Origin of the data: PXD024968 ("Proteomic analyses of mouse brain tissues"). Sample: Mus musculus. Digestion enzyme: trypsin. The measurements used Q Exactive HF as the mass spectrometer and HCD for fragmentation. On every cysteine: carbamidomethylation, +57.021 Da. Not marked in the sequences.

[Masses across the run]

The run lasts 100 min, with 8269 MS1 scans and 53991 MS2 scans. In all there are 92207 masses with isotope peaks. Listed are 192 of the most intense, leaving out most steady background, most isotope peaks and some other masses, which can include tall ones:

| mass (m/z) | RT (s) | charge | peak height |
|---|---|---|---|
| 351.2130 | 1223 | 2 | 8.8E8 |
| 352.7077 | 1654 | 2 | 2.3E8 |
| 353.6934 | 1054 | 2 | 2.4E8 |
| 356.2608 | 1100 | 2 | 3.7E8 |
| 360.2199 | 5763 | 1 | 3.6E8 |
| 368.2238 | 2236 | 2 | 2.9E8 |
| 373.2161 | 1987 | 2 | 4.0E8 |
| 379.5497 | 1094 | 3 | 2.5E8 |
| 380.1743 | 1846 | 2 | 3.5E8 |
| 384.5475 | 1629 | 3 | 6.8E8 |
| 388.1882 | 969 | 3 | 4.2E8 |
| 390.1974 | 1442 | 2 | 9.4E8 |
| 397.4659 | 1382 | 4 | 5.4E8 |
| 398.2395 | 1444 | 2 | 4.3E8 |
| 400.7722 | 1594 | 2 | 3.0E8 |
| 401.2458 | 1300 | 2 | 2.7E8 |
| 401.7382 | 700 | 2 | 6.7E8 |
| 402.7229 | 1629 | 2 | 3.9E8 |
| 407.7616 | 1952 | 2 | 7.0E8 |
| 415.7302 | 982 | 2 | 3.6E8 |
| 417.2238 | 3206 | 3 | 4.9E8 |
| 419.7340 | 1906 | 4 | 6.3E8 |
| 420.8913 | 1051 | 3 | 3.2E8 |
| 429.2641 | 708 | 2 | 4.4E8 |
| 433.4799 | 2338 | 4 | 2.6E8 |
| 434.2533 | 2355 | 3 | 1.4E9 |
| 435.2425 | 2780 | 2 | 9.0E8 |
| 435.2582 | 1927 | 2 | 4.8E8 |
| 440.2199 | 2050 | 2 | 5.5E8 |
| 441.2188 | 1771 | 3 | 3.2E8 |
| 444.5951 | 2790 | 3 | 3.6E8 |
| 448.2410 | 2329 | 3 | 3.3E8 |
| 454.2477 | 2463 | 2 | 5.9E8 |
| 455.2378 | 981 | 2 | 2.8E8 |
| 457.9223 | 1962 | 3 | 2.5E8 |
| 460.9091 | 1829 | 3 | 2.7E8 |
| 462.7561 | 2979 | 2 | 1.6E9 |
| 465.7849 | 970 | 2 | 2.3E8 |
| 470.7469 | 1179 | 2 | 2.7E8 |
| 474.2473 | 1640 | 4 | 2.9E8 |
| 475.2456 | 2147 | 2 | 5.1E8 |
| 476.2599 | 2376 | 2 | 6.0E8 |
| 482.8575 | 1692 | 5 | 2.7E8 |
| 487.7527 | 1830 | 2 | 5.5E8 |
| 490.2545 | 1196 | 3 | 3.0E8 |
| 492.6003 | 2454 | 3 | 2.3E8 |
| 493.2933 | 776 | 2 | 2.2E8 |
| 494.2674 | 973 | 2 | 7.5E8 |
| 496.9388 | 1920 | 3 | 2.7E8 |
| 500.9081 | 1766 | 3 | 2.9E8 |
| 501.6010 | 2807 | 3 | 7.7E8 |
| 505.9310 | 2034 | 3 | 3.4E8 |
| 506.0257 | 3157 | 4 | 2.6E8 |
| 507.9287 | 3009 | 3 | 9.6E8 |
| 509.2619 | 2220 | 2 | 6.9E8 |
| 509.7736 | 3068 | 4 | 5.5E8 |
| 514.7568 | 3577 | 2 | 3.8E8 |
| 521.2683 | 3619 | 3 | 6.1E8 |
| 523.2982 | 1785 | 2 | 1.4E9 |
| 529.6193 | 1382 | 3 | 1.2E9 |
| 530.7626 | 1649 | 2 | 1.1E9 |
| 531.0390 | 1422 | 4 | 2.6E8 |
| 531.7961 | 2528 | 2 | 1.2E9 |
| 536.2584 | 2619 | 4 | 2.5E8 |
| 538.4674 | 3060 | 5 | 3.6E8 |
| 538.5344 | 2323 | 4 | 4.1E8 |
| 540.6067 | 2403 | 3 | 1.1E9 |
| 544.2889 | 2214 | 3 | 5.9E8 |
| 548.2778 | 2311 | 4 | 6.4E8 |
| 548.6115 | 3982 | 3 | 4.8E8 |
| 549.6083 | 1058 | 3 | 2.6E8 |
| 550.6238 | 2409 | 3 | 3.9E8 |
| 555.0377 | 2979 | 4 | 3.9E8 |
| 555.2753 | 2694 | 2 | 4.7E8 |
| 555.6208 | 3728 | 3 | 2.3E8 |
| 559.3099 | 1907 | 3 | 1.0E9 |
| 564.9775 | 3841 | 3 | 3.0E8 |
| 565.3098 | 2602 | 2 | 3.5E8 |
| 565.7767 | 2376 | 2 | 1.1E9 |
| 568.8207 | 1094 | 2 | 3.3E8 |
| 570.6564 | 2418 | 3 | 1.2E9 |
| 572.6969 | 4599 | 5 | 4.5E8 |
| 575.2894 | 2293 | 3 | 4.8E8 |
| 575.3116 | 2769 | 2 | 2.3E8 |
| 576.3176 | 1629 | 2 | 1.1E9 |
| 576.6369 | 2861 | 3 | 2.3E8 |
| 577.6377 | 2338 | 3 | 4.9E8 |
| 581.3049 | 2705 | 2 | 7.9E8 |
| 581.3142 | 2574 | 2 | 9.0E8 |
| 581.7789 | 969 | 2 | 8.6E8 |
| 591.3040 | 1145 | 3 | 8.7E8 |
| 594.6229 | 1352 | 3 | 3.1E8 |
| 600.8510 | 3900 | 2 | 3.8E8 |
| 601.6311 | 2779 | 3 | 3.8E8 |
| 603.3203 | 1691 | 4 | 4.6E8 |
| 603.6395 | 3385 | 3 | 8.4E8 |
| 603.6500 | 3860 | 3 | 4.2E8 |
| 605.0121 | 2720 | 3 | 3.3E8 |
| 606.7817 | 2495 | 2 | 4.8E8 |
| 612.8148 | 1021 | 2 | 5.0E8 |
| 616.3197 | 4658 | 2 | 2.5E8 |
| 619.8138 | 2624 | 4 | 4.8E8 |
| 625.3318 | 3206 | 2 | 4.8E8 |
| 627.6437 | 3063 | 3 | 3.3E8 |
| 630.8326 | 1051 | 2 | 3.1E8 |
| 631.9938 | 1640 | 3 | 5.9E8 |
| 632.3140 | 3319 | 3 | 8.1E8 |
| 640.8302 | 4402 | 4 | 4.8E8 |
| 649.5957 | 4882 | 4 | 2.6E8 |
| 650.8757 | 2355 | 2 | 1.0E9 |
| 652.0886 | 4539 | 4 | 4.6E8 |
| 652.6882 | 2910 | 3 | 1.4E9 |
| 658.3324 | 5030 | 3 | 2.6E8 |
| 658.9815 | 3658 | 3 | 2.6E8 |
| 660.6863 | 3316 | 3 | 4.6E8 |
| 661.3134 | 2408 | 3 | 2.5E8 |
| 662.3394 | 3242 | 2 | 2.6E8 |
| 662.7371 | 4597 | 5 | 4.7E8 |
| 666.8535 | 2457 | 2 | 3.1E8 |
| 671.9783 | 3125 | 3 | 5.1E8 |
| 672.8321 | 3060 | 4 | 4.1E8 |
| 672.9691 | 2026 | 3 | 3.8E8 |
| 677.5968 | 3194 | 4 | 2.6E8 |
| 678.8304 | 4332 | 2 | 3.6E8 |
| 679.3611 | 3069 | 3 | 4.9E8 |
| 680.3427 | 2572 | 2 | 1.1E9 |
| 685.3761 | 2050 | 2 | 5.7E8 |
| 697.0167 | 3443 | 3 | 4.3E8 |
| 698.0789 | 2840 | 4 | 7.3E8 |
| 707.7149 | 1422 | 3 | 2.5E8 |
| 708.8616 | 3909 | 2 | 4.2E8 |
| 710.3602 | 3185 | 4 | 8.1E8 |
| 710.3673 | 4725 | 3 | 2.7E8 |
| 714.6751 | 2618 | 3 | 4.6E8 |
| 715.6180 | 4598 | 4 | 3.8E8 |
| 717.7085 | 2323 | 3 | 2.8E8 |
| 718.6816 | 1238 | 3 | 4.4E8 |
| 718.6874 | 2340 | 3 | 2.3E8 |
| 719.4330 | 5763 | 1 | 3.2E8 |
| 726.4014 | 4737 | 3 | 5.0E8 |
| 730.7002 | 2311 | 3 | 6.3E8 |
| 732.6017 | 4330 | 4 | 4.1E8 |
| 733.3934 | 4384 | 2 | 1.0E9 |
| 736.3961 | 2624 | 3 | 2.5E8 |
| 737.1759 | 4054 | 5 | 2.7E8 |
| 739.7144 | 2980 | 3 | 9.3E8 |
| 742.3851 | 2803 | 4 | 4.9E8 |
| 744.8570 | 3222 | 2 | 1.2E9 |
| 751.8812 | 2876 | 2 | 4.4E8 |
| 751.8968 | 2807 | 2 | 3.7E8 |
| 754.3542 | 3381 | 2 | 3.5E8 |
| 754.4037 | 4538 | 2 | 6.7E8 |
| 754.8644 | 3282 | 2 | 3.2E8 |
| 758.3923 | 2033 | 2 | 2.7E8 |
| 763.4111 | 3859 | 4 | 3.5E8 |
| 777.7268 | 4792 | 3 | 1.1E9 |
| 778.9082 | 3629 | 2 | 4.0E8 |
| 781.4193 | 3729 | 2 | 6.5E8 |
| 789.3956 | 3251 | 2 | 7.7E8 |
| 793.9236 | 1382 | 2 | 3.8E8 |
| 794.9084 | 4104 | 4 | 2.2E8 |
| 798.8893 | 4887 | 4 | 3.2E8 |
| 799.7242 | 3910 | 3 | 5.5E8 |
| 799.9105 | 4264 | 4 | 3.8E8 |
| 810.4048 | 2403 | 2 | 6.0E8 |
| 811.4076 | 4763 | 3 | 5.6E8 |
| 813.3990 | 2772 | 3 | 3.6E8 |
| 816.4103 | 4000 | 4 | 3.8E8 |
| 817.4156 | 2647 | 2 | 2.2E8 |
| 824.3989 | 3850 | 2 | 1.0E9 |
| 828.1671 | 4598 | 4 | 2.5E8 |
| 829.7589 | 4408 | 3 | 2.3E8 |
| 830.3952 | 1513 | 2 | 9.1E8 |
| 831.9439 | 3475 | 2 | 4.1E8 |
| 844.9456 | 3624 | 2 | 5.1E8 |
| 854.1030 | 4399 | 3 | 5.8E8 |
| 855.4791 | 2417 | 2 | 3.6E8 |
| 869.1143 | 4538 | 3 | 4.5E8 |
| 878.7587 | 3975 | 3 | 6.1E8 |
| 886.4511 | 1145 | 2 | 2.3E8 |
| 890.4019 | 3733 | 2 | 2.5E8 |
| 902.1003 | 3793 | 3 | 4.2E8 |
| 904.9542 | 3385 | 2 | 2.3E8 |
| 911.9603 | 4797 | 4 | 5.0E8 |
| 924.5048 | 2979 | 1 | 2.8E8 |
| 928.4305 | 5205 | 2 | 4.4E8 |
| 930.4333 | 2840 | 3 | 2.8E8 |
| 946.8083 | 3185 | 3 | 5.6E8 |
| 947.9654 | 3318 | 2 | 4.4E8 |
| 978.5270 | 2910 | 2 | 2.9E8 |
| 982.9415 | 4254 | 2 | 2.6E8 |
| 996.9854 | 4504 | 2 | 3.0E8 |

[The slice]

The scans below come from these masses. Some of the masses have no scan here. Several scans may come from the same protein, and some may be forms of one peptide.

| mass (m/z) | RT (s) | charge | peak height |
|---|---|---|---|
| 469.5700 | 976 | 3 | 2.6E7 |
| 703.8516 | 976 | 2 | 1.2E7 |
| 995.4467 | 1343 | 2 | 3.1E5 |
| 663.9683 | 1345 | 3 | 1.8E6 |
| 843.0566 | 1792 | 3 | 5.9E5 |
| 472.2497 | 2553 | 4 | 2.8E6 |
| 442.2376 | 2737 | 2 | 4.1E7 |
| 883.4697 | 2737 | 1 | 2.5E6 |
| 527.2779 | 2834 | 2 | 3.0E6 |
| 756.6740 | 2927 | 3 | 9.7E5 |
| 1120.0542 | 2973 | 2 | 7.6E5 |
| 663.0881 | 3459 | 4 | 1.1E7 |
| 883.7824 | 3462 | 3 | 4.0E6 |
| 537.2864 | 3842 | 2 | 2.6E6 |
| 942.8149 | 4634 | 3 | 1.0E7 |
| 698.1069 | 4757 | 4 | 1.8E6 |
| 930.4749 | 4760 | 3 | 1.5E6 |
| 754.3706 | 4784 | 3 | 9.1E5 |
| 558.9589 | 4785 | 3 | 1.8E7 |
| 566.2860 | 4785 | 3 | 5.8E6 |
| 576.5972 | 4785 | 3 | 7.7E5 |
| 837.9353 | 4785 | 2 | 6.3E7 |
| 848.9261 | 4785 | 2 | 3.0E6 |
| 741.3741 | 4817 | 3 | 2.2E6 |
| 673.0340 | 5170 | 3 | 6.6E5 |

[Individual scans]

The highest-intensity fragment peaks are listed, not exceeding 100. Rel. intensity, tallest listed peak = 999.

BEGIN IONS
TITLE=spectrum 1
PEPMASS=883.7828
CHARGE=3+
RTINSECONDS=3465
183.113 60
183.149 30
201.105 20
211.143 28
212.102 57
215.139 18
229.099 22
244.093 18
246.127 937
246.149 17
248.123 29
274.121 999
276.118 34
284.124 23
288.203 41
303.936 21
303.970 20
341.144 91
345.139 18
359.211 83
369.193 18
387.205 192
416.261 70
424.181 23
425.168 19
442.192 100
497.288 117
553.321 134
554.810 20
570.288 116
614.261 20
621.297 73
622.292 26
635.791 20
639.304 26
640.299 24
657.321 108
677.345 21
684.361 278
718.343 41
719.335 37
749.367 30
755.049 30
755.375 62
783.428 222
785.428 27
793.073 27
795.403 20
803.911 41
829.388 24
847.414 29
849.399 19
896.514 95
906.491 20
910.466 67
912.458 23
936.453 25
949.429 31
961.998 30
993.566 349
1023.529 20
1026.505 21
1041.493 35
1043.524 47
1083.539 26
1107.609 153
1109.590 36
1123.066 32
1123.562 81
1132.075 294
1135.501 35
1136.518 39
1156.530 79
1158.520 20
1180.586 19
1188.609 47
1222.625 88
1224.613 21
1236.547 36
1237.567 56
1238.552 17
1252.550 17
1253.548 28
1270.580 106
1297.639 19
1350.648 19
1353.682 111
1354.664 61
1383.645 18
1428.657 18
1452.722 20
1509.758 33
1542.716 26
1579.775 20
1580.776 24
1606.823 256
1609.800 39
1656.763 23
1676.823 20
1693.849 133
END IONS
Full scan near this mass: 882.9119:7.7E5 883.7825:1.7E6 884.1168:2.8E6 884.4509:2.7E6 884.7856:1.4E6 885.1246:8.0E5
Matched peaks: 274.121 = b2; 246.127 = a2; 993.566 = y8; 1132.075 = y20^2; 684.361 = y5; 1606.823 = y14; 783.428 = y6; 387.205 = b3; 1107.609 = y9; 553.321 = y4; 1693.849 = y15; 497.288 = y8^2; 570.288 = int. PNETK; 1353.682 = y11; 657.321 = int. PNETKS; 442.192 = int. PNET; 896.514 = y7; 341.144 = int. PNE; 1222.625 = y10; 359.211 = a3; 1123.562 = b10-NH3; 416.261 = y3; 755.375 = y13^2; 212.102 = int. PN; 1188.609 = y21^2; 1043.524 = b9; 803.911 = y14^2; 288.203 = y2; 1509.758 = y13; 1123.066 = y20-H2O^2; 183.149 = int. IP-CO; 755.049 = y20^3; 961.998 = y17^2; 847.414 = y15^2; 211.143 = int. IP; 1542.716 = b14; 1083.539 = y19^2; 1656.763 = b15; 677.345 = y11^2; 1026.505 = y18^2; 795.403 = y14-NH3^2; 1452.722 = y12; 614.261 = int. PGVMDN; 1676.823 = y15-NH3; 1180.586 = b11-NH3; 369.193 = b3-H2O; 345.139 = int. NET; 244.093 = int. NE
Candidate peptides:
1. CIIPNETKSPGVMDNPLVMHQLR 0.99
Source protein: Myosin-7 (Myh7, Q91Z83)

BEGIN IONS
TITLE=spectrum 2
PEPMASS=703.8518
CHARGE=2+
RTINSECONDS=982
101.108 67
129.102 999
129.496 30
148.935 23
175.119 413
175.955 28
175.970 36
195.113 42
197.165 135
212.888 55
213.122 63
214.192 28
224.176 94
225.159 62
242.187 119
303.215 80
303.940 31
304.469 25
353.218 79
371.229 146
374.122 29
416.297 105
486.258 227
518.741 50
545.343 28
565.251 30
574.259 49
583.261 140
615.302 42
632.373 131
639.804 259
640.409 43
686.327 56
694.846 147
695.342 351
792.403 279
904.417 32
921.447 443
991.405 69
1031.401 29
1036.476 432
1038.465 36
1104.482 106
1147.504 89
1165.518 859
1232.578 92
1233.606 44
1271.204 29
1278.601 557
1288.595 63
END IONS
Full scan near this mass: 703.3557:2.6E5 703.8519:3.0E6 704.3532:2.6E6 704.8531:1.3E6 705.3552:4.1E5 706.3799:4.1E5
Matched peaks: 1165.518 = y9; 1278.601 = y10; 921.447 = y7; 1036.476 = y8; 175.119 = y1; 695.342 = prec-NH3^2; 792.403 = y6; 639.804 = y10^2; 486.258 = b4; 694.846 = prec-H2O^2; 371.229 = b3; 583.261 = y9^2; 632.373 = y5; 242.187 = b2; 1104.482 = b9; 416.297 = y3; 224.176 = b2-H2O; 1232.578 = b10; 1147.504 = y9-H2O; 303.215 = y2; 353.218 = b3-H2O; 991.405 = b8; 101.108 = a1; 225.159 = b2-NH3; 518.741 = y8^2; 574.259 = y9-H2O^2; 615.302 = b5; 904.417 = y7-NH3; 374.122 = int. EDE; 214.192 = a2; 545.343 = y4
Candidate peptides:
1. KLEDECSELKR 0.99
Source protein: Myosin-7 (Myh7, Q91Z83)

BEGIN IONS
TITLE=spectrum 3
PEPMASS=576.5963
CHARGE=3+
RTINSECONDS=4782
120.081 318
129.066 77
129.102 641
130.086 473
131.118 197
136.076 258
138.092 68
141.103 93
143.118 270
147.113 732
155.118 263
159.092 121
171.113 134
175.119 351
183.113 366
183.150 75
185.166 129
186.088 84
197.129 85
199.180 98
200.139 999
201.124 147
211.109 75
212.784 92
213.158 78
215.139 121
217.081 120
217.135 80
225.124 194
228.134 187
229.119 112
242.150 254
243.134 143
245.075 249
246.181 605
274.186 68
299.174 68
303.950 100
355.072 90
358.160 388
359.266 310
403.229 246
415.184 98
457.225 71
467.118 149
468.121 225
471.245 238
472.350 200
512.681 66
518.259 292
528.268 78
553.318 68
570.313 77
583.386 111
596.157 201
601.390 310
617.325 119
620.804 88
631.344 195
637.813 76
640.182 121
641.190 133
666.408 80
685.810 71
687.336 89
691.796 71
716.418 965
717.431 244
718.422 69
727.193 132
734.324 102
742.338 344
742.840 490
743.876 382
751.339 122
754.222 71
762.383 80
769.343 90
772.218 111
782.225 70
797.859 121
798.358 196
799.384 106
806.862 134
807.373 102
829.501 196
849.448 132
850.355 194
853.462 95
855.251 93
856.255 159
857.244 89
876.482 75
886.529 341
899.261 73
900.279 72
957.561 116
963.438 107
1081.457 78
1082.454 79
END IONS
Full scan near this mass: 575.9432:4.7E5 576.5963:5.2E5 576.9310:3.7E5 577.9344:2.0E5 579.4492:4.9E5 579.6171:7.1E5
Matched peaks: 200.139 = a2; 716.418 = y6; 147.113 = y1; 129.102 = y1-H2O; 246.181 = y2; 130.086 = y1-NH3; 358.160 = int. LDE; 886.529 = y8; 601.390 = y5; 359.266 = y3; 242.150 = int. AGL; 471.245 = int. LDEI; 472.350 = y4; 798.358 = y14-H2O^2; 829.501 = y7; 228.134 = b2; 640.182 = b5; 957.561 = y9; 583.386 = y5-H2O; 807.373 = y14^2; 415.184 = int. GLDE; 211.109 = b2-NH3; 691.796 = y12-NH3^2
Candidate peptides:
1. NLTEEMAGLDEIIVK with an iron(III) ion in place of three protons (+52.911 Da); the site is not settled 0.90
Source protein: Myosin-7 (Myh7, Q91Z83)

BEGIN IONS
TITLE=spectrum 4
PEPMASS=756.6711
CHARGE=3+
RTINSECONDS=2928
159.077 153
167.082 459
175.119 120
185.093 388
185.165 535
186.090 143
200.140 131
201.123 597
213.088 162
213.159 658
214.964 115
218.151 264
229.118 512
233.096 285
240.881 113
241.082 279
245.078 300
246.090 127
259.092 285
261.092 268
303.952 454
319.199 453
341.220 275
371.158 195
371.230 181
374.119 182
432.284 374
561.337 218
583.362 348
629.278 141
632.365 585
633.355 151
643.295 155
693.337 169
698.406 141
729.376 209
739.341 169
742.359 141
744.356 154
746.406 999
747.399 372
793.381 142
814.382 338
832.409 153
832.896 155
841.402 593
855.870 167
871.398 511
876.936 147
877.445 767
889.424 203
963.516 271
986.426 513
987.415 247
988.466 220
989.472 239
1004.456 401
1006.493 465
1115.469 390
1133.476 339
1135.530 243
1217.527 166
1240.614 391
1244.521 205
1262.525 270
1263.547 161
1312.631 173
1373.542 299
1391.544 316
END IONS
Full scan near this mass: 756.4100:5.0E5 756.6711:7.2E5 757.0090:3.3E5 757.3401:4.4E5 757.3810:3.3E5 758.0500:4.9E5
Matched peaks: 746.406 = y7; 877.445 = y8; 201.123 = y2-NH3; 632.365 = y6; 986.426 = b8-H2O; 871.398 = b7-H2O; 1006.493 = y9; 319.199 = y3; 1004.456 = y17^2; 1115.469 = b9-H2O; 432.284 = y4; 1133.476 = b9; 245.078 = int. ED; 1373.542 = b11-H2O; 259.092 = int. EE; 233.096 = a2; 241.082 = int. EE-H2O; 1262.525 = b10; 261.092 = b2; 218.151 = y2; 987.415 = b8-NH3; 1135.530 = y10; 989.472 = y9-NH3; 729.376 = y7-NH3; 1244.521 = b10-H2O; 889.424 = b7; 374.119 = int. EDE; 629.278 = b5-H2O; 742.359 = b6-H2O; 200.140 = y2-H2O; 246.090 = int. MN
Candidate peptides:
1. EMTERLEDEEEMNAELTAK 0.99
Source protein: Myosin-7 (Myh7, Q91Z83) (or a close relative)

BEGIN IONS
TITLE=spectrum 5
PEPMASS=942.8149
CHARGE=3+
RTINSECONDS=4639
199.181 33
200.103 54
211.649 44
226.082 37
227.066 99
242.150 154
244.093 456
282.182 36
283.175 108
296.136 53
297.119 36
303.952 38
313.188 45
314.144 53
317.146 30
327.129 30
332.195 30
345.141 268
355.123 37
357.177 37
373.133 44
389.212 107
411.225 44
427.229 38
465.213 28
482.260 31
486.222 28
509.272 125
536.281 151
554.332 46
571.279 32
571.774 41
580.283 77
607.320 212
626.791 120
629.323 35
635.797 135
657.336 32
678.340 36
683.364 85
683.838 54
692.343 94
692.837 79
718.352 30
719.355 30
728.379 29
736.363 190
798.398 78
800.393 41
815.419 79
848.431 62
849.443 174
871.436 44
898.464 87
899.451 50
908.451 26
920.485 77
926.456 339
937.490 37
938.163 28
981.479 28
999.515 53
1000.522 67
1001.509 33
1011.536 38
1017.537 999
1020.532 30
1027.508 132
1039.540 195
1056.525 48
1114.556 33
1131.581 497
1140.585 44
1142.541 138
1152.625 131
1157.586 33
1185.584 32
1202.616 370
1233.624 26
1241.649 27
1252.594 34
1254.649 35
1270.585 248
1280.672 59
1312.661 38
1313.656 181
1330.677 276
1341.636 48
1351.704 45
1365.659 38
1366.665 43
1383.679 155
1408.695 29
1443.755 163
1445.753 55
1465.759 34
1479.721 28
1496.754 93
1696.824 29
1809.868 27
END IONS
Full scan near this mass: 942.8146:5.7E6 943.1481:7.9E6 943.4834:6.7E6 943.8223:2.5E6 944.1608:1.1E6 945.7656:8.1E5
Matched peaks: 1017.537 = y10; 1131.581 = y11; 244.093 = b2; 1202.616 = y12; 1330.677 = y13; 345.141 = b3; 1270.585 = b12; 607.320 = y6; 736.363 = y7; 1313.656 = y13-NH3; 849.443 = y8; 1443.755 = y14; 1383.679 = b13; 242.150 = int. QI; 536.281 = y5; 1142.541 = b11; 635.797 = b12^2; 1027.508 = b10; 509.272 = y10^2; 626.791 = b12-H2O^2; 283.175 = int. PGK; 389.212 = y4; 227.066 = b2-NH3; 692.343 = b13^2; 1496.754 = b14; 898.464 = b9; 920.485 = y9; 1000.522 = y10-NH3; 848.431 = b16^2; 200.103 = int. QA; 314.144 = int. QAN; 999.515 = y10-H2O; 554.332 = int. PGKGTL; 313.188 = int. IQA; 373.133 = int. EDQ; 411.225 = int. PALE; 1366.665 = b13-H2O+i; 571.774 = b11^2; 1365.659 = b13-H2O; 427.229 = int. IQAN; 1312.661 = y13-H2O; 357.177 = int. DQI; 355.123 = int. EDQ-H2O; 226.082 = b2-H2O; 282.182 = int. PAL; 1252.594 = b12-H2O; 1114.556 = y11-NH3; 657.336 = y13-NH3^2; 1185.584 = y12-NH3; 482.260 = int. PALEA; 332.195 = y3; 317.146 = a3; 327.129 = b3-H2O; 718.352 = y7-H2O; 1479.721 = b14-NH3; 486.222 = int. LEDQ; 1241.649 = y24^2
Candidate peptides:
1. DQTPGKGTLEDQIIQANPALEAFGNAK 0.99
Source protein: Myosin-7 (Myh7, Q91Z83)

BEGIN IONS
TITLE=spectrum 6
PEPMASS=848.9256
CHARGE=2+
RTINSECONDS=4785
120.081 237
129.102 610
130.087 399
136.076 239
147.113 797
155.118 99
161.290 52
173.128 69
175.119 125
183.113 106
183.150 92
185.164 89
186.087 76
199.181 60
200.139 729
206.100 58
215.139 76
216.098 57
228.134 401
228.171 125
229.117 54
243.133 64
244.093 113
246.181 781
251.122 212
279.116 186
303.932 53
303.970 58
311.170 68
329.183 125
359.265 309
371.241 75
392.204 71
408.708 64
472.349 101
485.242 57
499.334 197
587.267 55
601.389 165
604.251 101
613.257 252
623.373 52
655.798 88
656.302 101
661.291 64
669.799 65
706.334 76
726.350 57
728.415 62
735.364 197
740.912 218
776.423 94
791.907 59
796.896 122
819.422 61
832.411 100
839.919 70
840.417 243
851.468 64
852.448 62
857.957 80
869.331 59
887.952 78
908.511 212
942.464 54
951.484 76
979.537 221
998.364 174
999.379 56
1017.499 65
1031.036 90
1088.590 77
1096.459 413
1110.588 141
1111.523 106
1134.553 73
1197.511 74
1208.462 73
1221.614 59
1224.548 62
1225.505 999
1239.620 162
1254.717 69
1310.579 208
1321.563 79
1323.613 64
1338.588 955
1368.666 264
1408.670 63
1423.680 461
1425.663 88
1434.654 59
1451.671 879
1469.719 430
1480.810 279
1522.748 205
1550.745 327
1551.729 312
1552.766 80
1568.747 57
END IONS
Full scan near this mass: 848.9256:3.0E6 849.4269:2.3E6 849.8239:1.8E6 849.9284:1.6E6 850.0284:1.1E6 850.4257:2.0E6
Compared with scan 3, the neutral mass is about 30.93 Da lighter. The peaks in common include scan 3's b2, y1, y2, y3, y4 and y5. Shifted by that mass, divided by the ion's charge: scan 3's y14^2 to 791.907.
Matched peaks: 1225.505 = b11; 1338.588 = b12; 1451.671 = b13; 147.113 = y1; 246.181 = y2; 200.139 = a2; 129.102 = y1-H2O; 1423.680 = a13; 1469.719 = y13; 1096.459 = b10; 228.134 = b2; 130.087 = y1-NH3; 1550.745 = b14; 359.265 = y3; 1368.666 = y12; 840.417 = prec-NH3^2; 979.537 = y9; 908.511 = y8; 1522.748 = a14; 735.364 = y13^2; 601.389 = y5; 1239.620 = y11; 1110.588 = y10; 228.171 = y2-H2O; 329.183 = b3; 472.349 = y4; 1321.563 = b12-NH3; 215.139 = int. LT; 1197.511 = a11; 1208.462 = b11-NH3; 839.919 = prec-H2O^2; 311.170 = b3-H2O; 243.133 = int. EI; 791.907 = y14^2; 1434.654 = b13-NH3; 1221.614 = y11-H2O; 726.350 = y13-H2O^2; 587.267 = b5
Candidate peptides:
1. NLTEEMAGLDEIIVK with a sodium ion in place of a proton (+21.982 Da); the site is not settled 0.90
Source protein: Myosin-7 (Myh7, Q91Z83)

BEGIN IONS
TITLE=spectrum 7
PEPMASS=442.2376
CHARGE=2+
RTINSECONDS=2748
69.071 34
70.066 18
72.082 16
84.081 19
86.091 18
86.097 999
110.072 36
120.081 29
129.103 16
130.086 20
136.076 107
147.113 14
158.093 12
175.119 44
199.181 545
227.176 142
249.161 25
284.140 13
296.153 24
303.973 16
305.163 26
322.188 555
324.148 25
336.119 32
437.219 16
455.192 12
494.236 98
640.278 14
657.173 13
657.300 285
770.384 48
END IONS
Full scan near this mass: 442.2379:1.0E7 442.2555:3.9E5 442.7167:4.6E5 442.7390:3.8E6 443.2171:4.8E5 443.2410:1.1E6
Matched peaks: 86.097 = Imm-L/I; 322.188 = y2; 199.181 = a2; 657.300 = y5; 227.176 = b2; 136.076 = Imm-Y; 494.236 = y4; 770.384 = y6; 175.119 = y1; 336.119 = int. YGD; 120.081 = Imm-F; 305.163 = y2-NH3; 437.219 = y3; 640.278 = y5-NH3; 158.093 = y1-NH3
Candidate peptides:
1. ILYGDFR 0.99
Source protein: Myosin-7 (Myh7, Q91Z83) (or a close relative)

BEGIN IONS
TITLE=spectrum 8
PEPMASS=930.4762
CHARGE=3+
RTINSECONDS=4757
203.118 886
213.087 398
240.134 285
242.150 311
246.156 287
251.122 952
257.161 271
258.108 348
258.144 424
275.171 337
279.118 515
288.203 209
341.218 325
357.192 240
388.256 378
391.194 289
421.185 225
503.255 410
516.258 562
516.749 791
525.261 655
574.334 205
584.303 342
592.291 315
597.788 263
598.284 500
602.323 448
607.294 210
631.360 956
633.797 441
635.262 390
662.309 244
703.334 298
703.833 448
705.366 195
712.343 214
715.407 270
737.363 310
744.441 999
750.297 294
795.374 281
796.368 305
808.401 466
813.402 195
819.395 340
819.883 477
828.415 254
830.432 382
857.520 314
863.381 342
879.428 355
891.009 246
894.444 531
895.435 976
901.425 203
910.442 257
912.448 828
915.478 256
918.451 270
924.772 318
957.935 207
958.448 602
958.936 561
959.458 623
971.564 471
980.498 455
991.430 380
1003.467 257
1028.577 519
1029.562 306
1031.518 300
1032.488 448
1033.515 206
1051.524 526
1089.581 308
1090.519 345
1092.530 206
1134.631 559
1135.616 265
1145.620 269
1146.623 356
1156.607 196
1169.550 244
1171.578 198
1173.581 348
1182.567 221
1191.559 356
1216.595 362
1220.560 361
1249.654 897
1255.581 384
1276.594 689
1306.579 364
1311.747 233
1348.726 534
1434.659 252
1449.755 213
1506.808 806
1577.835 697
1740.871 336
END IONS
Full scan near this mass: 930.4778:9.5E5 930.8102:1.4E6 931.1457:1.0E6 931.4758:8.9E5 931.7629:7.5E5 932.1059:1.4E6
Matched peaks: 744.441 = y6; 895.435 = b8-NH3; 631.360 = y5; 1249.654 = y10; 912.448 = b8; 1506.808 = y13; 516.749 = b9-NH3^2; 1577.835 = y14; 525.261 = b9^2; 958.448 = b17-NH3^2; 516.258 = b9-H2O^2; 1134.631 = y9; 1348.726 = y11; 894.444 = b8-H2O; 598.284 = b10-NH3^2; 819.883 = b15-NH3^2; 971.564 = y8; 980.498 = y17-NH3^2; 1032.488 = b9-NH3; 633.797 = b11-NH3^2; 258.144 = y2-NH3; 388.256 = y3; 258.108 = b2; 819.395 = b15-H2O^2; 275.171 = y2; 1740.871 = y15; 341.218 = int. NIL; 857.520 = y7; 242.150 = int. LQ; 796.368 = b7-NH3; 1031.518 = b9-H2O; 391.194 = int. YNI; 795.374 = b7-H2O; 257.161 = y2-H2O; 597.788 = b10-H2O^2; 662.309 = b12-NH3^2; 357.192 = int. LGW; 712.343 = b13-H2O^2; 1449.755 = y12; 957.935 = b17-H2O^2; 574.334 = y4; 901.425 = b16-NH3^2
Candidate peptides:
1. QEAHFSLVHYAGTVDYNILGWLQK 0.99
Source protein: Myosin-7 (Myh7, Q91Z83)

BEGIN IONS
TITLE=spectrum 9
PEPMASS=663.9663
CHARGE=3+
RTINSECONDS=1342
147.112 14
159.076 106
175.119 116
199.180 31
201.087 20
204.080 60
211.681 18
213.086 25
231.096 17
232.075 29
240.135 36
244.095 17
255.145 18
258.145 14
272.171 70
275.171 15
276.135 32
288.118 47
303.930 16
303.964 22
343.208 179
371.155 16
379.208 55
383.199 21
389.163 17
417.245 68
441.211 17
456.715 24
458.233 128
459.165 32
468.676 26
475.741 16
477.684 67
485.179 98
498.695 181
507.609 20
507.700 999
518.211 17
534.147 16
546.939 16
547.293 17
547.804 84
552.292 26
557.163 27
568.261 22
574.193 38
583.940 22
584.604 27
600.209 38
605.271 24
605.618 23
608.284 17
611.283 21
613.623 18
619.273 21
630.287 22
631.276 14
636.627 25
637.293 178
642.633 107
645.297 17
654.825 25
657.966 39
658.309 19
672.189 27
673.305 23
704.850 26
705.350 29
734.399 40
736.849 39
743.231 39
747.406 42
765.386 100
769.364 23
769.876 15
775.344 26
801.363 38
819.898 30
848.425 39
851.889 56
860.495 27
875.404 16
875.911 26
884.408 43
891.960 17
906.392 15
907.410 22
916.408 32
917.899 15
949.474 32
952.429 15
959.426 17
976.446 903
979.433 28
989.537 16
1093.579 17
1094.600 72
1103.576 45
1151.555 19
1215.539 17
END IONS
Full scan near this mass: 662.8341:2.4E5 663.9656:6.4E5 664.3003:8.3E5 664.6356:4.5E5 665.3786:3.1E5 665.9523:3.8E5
Matched peaks: 637.293 = y5; 175.119 = y1; 642.633 = prec-CH4SO^3; 159.076 = b2; 765.386 = y6; 851.889 = y14^2; 379.208 = y3; 288.118 = b3; 884.408 = y15-CH4SO^2; 657.966 = prec-H2O^3; 848.425 = y7-CH4SO; 736.849 = y12^2; 801.363 = y13^2; 949.474 = y8-CH4SO; 916.408 = y15^2; 705.350 = y12-CH4SO^2+i; 775.344 = b7; 704.850 = y12-CH4SO^2; 456.715 = y7^2; 769.364 = y13-CH4SO^2; 907.410 = y15-H2O^2; 568.261 = y14^3; 619.273 = y5-H2O; 383.199 = y6^2; 1151.555 = y10-CH4SO; 518.211 = b5; 389.163 = b4; 608.284 = y10^2; 959.426 = b9-H2O; 1215.539 = y10; 371.155 = b4-H2O; 906.392 = b8
Candidate peptides:
1. SAETEKEMATM(ox)KEEFGR 0.95
2. SAETEKEM(ox)ATMKEEFGR 0.05
The site of the modification is ambiguous.
Source protein: Myosin-7 (Myh7, Q91Z83)

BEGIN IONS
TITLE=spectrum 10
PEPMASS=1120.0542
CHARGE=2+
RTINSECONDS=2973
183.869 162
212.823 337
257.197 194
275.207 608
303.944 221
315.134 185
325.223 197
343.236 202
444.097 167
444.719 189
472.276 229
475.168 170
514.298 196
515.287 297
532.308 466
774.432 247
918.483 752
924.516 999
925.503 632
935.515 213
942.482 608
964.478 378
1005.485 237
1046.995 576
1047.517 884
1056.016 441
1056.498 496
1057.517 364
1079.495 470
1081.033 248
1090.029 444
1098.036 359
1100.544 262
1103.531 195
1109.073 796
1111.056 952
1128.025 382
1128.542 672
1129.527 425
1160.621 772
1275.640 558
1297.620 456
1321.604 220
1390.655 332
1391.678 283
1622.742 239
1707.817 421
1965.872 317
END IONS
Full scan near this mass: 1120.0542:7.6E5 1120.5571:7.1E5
Matched peaks: 1111.056 = prec-H2O^2; 1047.517 = y9; 1160.621 = y10; 918.483 = y8; 275.207 = y2; 1046.995 = b18^2; 1275.640 = y11; 1079.495 = b9; 532.308 = y4; 1707.817 = b15; 964.478 = b8; 1390.655 = y12; 515.287 = y4-NH3; 774.432 = y6; 1321.604 = b11; 514.298 = y4-H2O; 257.197 = y2-H2O
Candidate peptides:
1. VKLEQQVDDLEGSLEQEKK plus an aluminium ion in place of three protons (+23.958 Da), site not determined 0.90
Source protein: Myosin-7 (Myh7, Q91Z83) (or a close relative)

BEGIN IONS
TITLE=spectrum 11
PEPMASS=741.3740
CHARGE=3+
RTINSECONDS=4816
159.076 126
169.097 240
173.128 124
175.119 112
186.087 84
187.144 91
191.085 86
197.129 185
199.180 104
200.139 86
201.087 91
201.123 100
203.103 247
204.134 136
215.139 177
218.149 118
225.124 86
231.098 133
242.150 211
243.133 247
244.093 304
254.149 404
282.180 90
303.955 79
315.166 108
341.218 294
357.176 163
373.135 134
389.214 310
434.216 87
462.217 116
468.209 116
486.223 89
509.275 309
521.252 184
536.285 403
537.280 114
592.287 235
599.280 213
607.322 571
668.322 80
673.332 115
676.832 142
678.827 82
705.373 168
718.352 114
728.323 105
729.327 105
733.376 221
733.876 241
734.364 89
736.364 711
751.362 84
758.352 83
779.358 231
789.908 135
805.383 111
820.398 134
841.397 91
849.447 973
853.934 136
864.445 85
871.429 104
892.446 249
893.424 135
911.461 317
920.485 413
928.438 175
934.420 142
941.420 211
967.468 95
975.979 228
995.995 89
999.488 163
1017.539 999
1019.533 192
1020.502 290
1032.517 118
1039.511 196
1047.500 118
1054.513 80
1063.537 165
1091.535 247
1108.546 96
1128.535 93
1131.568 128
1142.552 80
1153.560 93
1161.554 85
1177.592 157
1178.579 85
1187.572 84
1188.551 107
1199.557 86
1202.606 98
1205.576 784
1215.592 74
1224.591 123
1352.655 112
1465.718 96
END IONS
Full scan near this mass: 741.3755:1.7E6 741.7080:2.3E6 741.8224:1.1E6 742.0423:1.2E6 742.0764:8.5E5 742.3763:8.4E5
Matched peaks: no assignments
Candidate peptides: unassigned

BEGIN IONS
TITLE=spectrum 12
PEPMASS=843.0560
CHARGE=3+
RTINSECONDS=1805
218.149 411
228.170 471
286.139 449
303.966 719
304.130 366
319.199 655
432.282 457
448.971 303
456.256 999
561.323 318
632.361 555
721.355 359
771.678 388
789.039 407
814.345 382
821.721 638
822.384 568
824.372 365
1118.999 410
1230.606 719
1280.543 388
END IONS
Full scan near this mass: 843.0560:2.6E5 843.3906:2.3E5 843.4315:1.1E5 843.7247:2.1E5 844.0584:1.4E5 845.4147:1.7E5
Compared with scan 4, the neutral mass is about 259.15 Da heavier. The peaks in common include scan 4's y2, y3, y4 and y6.
Matched peaks: 319.199 = y3; 821.721 = prec-CH4SO^3; 632.361 = y6; 228.170 = b2; 432.282 = y4; 218.149 = y2; 561.323 = y5
Candidate peptides:
1. VKEM(ox)TERLEDEEEM(ox)NAELTAK 0.90
Source protein: Myosin-7 (Myh7, Q91Z83) (or a close relative)

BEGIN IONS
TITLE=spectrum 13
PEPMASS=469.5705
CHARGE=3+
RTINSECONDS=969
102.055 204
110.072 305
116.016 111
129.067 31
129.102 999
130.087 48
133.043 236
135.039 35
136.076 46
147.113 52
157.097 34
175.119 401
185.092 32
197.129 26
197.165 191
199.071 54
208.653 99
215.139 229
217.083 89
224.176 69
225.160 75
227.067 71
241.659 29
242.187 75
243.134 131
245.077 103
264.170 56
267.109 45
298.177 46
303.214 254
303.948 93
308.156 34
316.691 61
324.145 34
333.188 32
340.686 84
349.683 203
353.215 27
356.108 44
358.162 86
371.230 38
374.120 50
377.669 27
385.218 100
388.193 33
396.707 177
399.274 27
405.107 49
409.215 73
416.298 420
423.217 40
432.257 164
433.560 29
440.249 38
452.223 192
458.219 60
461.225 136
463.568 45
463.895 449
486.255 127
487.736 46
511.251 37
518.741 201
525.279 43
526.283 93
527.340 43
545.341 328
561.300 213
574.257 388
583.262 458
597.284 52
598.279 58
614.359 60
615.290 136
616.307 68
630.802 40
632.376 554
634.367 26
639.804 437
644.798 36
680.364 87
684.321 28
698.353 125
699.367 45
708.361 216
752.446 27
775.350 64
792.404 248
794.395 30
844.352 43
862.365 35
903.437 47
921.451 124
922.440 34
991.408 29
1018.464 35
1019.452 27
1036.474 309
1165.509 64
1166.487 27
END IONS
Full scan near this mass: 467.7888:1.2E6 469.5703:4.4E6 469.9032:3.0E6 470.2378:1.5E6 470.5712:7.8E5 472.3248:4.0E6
The same neutral mass as scan 2, in a different charge state and at about the same time. Shared peaks include that scan's y5, y6, y7, y8, y8^2, y9, y9^2 and y10^2.
Matched peaks: 632.376 = y5; 583.262 = y9^2; 463.895 = prec-NH3^3; 639.804 = y10^2; 416.298 = y3; 175.119 = y1; 574.257 = y9-H2O^2; 545.341 = y4; 1036.474 = y8; 303.214 = y2; 792.404 = y6; 133.043 = Imm-C(cam); 215.139 = int. LE-CO; 102.055 = Imm-E; 518.741 = y8^2; 452.223 = y7-H2O^2; 396.707 = y6^2; 461.225 = y7^2; 615.290 = b5; 243.134 = int. LE; 486.255 = b4; 921.451 = y7; 245.077 = int. ED; 208.653 = y3^2; 217.083 = int. SE; 358.162 = int. LED; 242.187 = b2; 225.160 = b2-NH3; 227.067 = int. ED-H2O; 224.176 = b2-H2O; 1165.509 = y9; 316.691 = y5^2; 614.359 = y5-H2O; 598.279 = b5-NH3; 264.170 = y4-H2O^2; 199.071 = int. SE-H2O; 597.284 = b5-H2O; 374.120 = int. EDE; 405.107 = int. DEC; 903.437 = y7-H2O; 463.568 = prec-H2O^3; 356.108 = int. EDE-H2O; 527.340 = y4-H2O; 844.352 = b7-H2O; 630.802 = y10-H2O^2; 371.230 = b3; 1018.464 = y8-H2O; 862.365 = b7; 308.156 = b5^2; 388.193 = y6-NH3^2; 991.408 = b8; 1019.452 = y8-NH3; 353.215 = b3-H2O; 399.274 = y3-NH3
Candidate peptides:
1. KLEDECSELKR 0.99
Source protein: Myosin-7 (Myh7, Q91Z83)
Another precursor seems to contribute: LRDWHHEVSAR, 3+, precursor 469.24. Ions: 333.188 = y3; 385.218 = b3; 432.257 = y4; 561.300 = y5; 708.361 = b5

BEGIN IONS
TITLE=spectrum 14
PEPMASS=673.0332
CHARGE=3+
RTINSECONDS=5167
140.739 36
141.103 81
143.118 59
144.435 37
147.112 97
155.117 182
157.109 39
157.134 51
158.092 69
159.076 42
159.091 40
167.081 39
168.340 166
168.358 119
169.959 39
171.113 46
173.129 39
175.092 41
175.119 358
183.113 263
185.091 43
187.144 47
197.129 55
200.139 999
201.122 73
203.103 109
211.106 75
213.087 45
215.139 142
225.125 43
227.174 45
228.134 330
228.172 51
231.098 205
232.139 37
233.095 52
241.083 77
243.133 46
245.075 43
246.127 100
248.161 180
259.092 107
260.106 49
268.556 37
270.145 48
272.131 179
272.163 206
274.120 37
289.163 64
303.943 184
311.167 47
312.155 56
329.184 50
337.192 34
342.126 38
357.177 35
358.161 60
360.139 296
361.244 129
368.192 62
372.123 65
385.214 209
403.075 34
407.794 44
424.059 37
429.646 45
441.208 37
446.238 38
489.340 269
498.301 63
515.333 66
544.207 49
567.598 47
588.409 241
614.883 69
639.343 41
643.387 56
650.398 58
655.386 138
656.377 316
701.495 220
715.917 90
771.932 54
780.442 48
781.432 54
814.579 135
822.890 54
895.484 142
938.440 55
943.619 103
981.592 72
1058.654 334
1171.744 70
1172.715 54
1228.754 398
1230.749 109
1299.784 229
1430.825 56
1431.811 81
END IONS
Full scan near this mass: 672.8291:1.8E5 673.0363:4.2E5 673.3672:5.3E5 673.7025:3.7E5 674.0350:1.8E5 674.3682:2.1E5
Compared with scan 6, this peptide measures about 320.24 Da heavier. The peaks in common include that scan's b2, b3 and y1. Moved by the same mass, divided by the ion's charge: scan 6's y8 to 1228.754 (y11 here), y9 to 1299.784 (y12 here), y10 to 1430.825 (y13 here), y13^2 to 895.484 (y16^2 here).
Matched peaks: 200.139 = a2; 1228.754 = y11; 1058.654 = y9; 228.134 = b2; 360.139 = int. TEE; 489.340 = y4; 588.409 = y5; 1299.784 = y12; 701.495 = y6; 231.098 = int. TE; 248.161 = y2; 895.484 = y16^2; 215.139 = int. LT; 814.579 = y7; 361.244 = y3; 203.103 = int. TE-CO; 259.092 = int. EE; 943.619 = y8; 147.112 = y1; 715.917 = y13^2; 241.083 = int. EE-H2O; 211.106 = b2-NH3; 1171.744 = y10; 614.883 = y11^2; 358.161 = int. LDE; 143.118 = int. GL-CO; 650.398 = y12^2; 1430.825 = y13; 312.155 = b3-NH3; 197.129 = int. LT-H2O; 771.932 = y14-NH3^2; 228.172 = int. VK; 329.184 = b3; 260.106 = int. MAG; 780.442 = y14^2; 311.167 = b3-H2O; 187.144 = int. LT-CO; 171.113 = int. GL; 243.133 = int. EI; 227.174 = int. II; 213.087 = int. TE-H2O; 407.794 = y7^2; 225.125 = int. EI-H2O; 245.075 = int. DE; 357.177 = int. AGLD
Candidate peptides:
1. NLTEEMAGLDEIIVKLTK 0.99
Source protein: Myosin-7 (Myh7, Q91Z83)

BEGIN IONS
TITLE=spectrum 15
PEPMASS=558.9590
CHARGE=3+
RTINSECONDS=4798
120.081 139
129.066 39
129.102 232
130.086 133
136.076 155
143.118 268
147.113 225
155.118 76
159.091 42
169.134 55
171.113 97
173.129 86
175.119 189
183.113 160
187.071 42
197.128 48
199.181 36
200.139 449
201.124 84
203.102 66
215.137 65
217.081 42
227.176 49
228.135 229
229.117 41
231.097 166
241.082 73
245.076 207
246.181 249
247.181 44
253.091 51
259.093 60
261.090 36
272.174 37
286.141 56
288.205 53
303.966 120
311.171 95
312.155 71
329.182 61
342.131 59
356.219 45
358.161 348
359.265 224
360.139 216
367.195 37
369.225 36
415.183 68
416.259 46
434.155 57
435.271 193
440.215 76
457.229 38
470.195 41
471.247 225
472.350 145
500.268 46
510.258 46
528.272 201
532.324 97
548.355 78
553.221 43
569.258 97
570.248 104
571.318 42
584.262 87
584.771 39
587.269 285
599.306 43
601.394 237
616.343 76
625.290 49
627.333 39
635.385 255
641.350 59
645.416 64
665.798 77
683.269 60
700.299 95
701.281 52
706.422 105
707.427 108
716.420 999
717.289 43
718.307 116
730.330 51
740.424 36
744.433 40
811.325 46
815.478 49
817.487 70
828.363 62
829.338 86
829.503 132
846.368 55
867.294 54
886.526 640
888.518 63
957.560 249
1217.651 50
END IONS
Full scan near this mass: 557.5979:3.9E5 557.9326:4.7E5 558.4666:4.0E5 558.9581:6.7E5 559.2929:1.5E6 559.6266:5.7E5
Against scan 6, this peptide measures about 21.98 Da lighter. Shared peaks include that scan's b2, b3, b5, y1, y2, y3, y4 and y5. Moved by the same mass: scan 6's y8 to 886.526, y9 to 957.560, y11 to 1217.651.
Matched peaks: 716.420 = y6; 886.526 = y8; 200.139 = a2; 358.161 = int. LDE; 587.269 = b5; 143.118 = int. GL-CO; 957.560 = y9; 246.181 = y2; 601.394 = y5; 129.102 = y1-H2O; 228.135 = b2; 147.113 = y1; 471.247 = int. LDEI; 359.265 = y3; 360.139 = int. TEE; 245.076 = int. DE; 231.097 = int. TE; 472.350 = y4; 130.086 = y1-NH3; 829.503 = y7; 718.307 = b6; 569.258 = b5-H2O; 171.113 = int. GL; 700.299 = b6-H2O; 311.171 = b3-H2O; 829.338 = b8-NH3; 201.124 = int. LD-CO; 440.215 = b4-H2O; 241.082 = int. EE-H2O; 312.155 = b3-NH3; 415.183 = int. GLDE; 203.102 = int. TE-CO; 215.137 = int. LT; 828.363 = b8-H2O; 329.182 = b3; 259.093 = int. EE; 342.131 = int. TEE-H2O; 286.141 = int. GLD; 846.368 = b8; 701.281 = b6-NH3; 1217.651 = y11; 227.176 = int. II; 197.128 = int. LT-H2O; 356.219 = int. EII; 217.081 = int. DE-CO; 229.117 = int. LD; 129.066 = int. AG; 199.181 = int. II-CO; 261.090 = int. EM
Candidate peptides:
1. NLTEEMAGLDEIIVK 0.99
Source protein: Myosin-7 (Myh7, Q91Z83)

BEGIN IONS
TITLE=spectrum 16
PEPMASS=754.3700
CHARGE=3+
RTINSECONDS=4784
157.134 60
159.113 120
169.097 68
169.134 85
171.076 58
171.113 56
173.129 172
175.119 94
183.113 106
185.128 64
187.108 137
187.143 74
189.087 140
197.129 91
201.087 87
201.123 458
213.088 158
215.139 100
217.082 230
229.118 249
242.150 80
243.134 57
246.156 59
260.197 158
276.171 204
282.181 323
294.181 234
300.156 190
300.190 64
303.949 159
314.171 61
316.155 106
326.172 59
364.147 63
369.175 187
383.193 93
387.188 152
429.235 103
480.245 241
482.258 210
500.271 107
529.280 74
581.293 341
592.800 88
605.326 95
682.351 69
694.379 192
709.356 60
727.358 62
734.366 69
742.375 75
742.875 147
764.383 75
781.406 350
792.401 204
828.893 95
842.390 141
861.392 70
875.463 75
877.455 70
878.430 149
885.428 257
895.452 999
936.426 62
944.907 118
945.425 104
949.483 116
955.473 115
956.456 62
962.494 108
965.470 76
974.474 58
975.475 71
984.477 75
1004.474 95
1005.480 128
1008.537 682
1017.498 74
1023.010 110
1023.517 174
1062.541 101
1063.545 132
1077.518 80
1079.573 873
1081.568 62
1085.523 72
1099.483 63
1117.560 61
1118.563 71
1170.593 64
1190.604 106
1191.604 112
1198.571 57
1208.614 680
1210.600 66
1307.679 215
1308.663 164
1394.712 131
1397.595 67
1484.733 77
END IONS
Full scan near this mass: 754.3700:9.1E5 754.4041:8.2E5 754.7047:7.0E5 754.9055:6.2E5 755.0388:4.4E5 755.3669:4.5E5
Matched peaks: 885.428 = y15^2; 217.082 = b2; 1023.517 = y17^2+i; 260.197 = y2; 189.087 = a2; 1063.545 = y9; 944.907 = b16^2; 949.483 = y16^2; 1023.010 = y17^2; 962.494 = b8; 429.235 = y7-H2O^2; 828.893 = y14^2; 605.326 = b5; 764.383 = y13^2; 875.463 = y7; 187.143 = y3^2; 734.366 = b6; 364.147 = b3; 1099.483 = b9; 1198.571 = b10
Candidate peptides:
1. SEFKLELDDVTSNMEQIIK, carrying a sodium ion in place of a proton (+21.982 Da) at an undetermined site 0.40
Source protein: Myosin-7 (Myh7, Q91Z83) (or a close relative), if the peptide is right

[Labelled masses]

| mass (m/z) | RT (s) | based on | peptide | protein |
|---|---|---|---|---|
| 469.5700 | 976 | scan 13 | KLEDECSELKR | Myh7 |
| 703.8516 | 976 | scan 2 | KLEDECSELKR | Myh7 |
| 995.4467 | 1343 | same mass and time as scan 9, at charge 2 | SAETEKEMATM(ox)KEEFGR (site uncertain) | Myh7 |
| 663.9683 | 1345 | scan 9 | SAETEKEMATM(ox)KEEFGR (site uncertain) | Myh7 |
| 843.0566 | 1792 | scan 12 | VKEM(ox)TERLEDEEEM(ox)NAELTAK | Myh7 (or a close relative) |
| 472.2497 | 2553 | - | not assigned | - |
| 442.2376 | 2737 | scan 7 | ILYGDFR | Myh7 (or a close relative) |
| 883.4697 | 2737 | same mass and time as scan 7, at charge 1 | ILYGDFR | Myh7 (or a close relative) |
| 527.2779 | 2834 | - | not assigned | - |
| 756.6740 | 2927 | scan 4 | EMTERLEDEEEMNAELTAK | Myh7 (or a close relative) |
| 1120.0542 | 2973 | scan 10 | VKLEQQVDDLEGSLEQEKK, carrying an aluminium ion in place of three protons (+23.958 Da) at an undetermined site | Myh7 (or a close relative) |
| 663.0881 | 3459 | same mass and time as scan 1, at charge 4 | CIIPNETKSPGVMDNPLVMHQLR | Myh7 |
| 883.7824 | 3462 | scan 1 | CIIPNETKSPGVMDNPLVMHQLR | Myh7 |
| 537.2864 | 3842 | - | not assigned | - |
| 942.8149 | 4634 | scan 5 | DQTPGKGTLEDQIIQANPALEAFGNAK | Myh7 |
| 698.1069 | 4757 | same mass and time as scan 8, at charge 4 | QEAHFSLVHYAGTVDYNILGWLQK | Myh7 |
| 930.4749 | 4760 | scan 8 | QEAHFSLVHYAGTVDYNILGWLQK | Myh7 |
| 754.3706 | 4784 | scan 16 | SEFKLELDDVTSNMEQIIK with a sodium ion in place of a proton (+21.982 Da); the site is not settled (only a guess) | Myh7 (or a close relative), if the peptide is right |
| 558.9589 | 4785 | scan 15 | NLTEEMAGLDEIIVK | Myh7 |
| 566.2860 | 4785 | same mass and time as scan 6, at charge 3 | NLTEEMAGLDEIIVK and a sodium ion in place of a proton (+21.982 Da), position not fixed by the fragments | Myh7 |
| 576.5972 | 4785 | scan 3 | NLTEEMAGLDEIIVK, carrying an iron(III) ion in place of three protons (+52.911 Da) at an undetermined site | Myh7 |
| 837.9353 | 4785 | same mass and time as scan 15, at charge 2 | NLTEEMAGLDEIIVK | Myh7 |
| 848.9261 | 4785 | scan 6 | NLTEEMAGLDEIIVK and a sodium ion in place of a proton (+21.982 Da), position not fixed by the fragments | Myh7 |
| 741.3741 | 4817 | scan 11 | not assigned | - |
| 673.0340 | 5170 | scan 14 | NLTEEMAGLDEIIVKLTK | Myh7 |

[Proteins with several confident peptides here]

- Scans 1, 2, 3, 4, 5, 6, 7, 8, 9, 10, 12, 13, 14 and 15: 11 peptides of Myosin-7 (Myh7, Q91Z83). These scans cover residues 208-234, 573-596, 672-694, 713-719, 842-858, 919-939, 942-952, 977-994 and 1025-1043 of its 1935 residues. 4 of the peptides could also come from a close relative. Scan 16 may belong here too.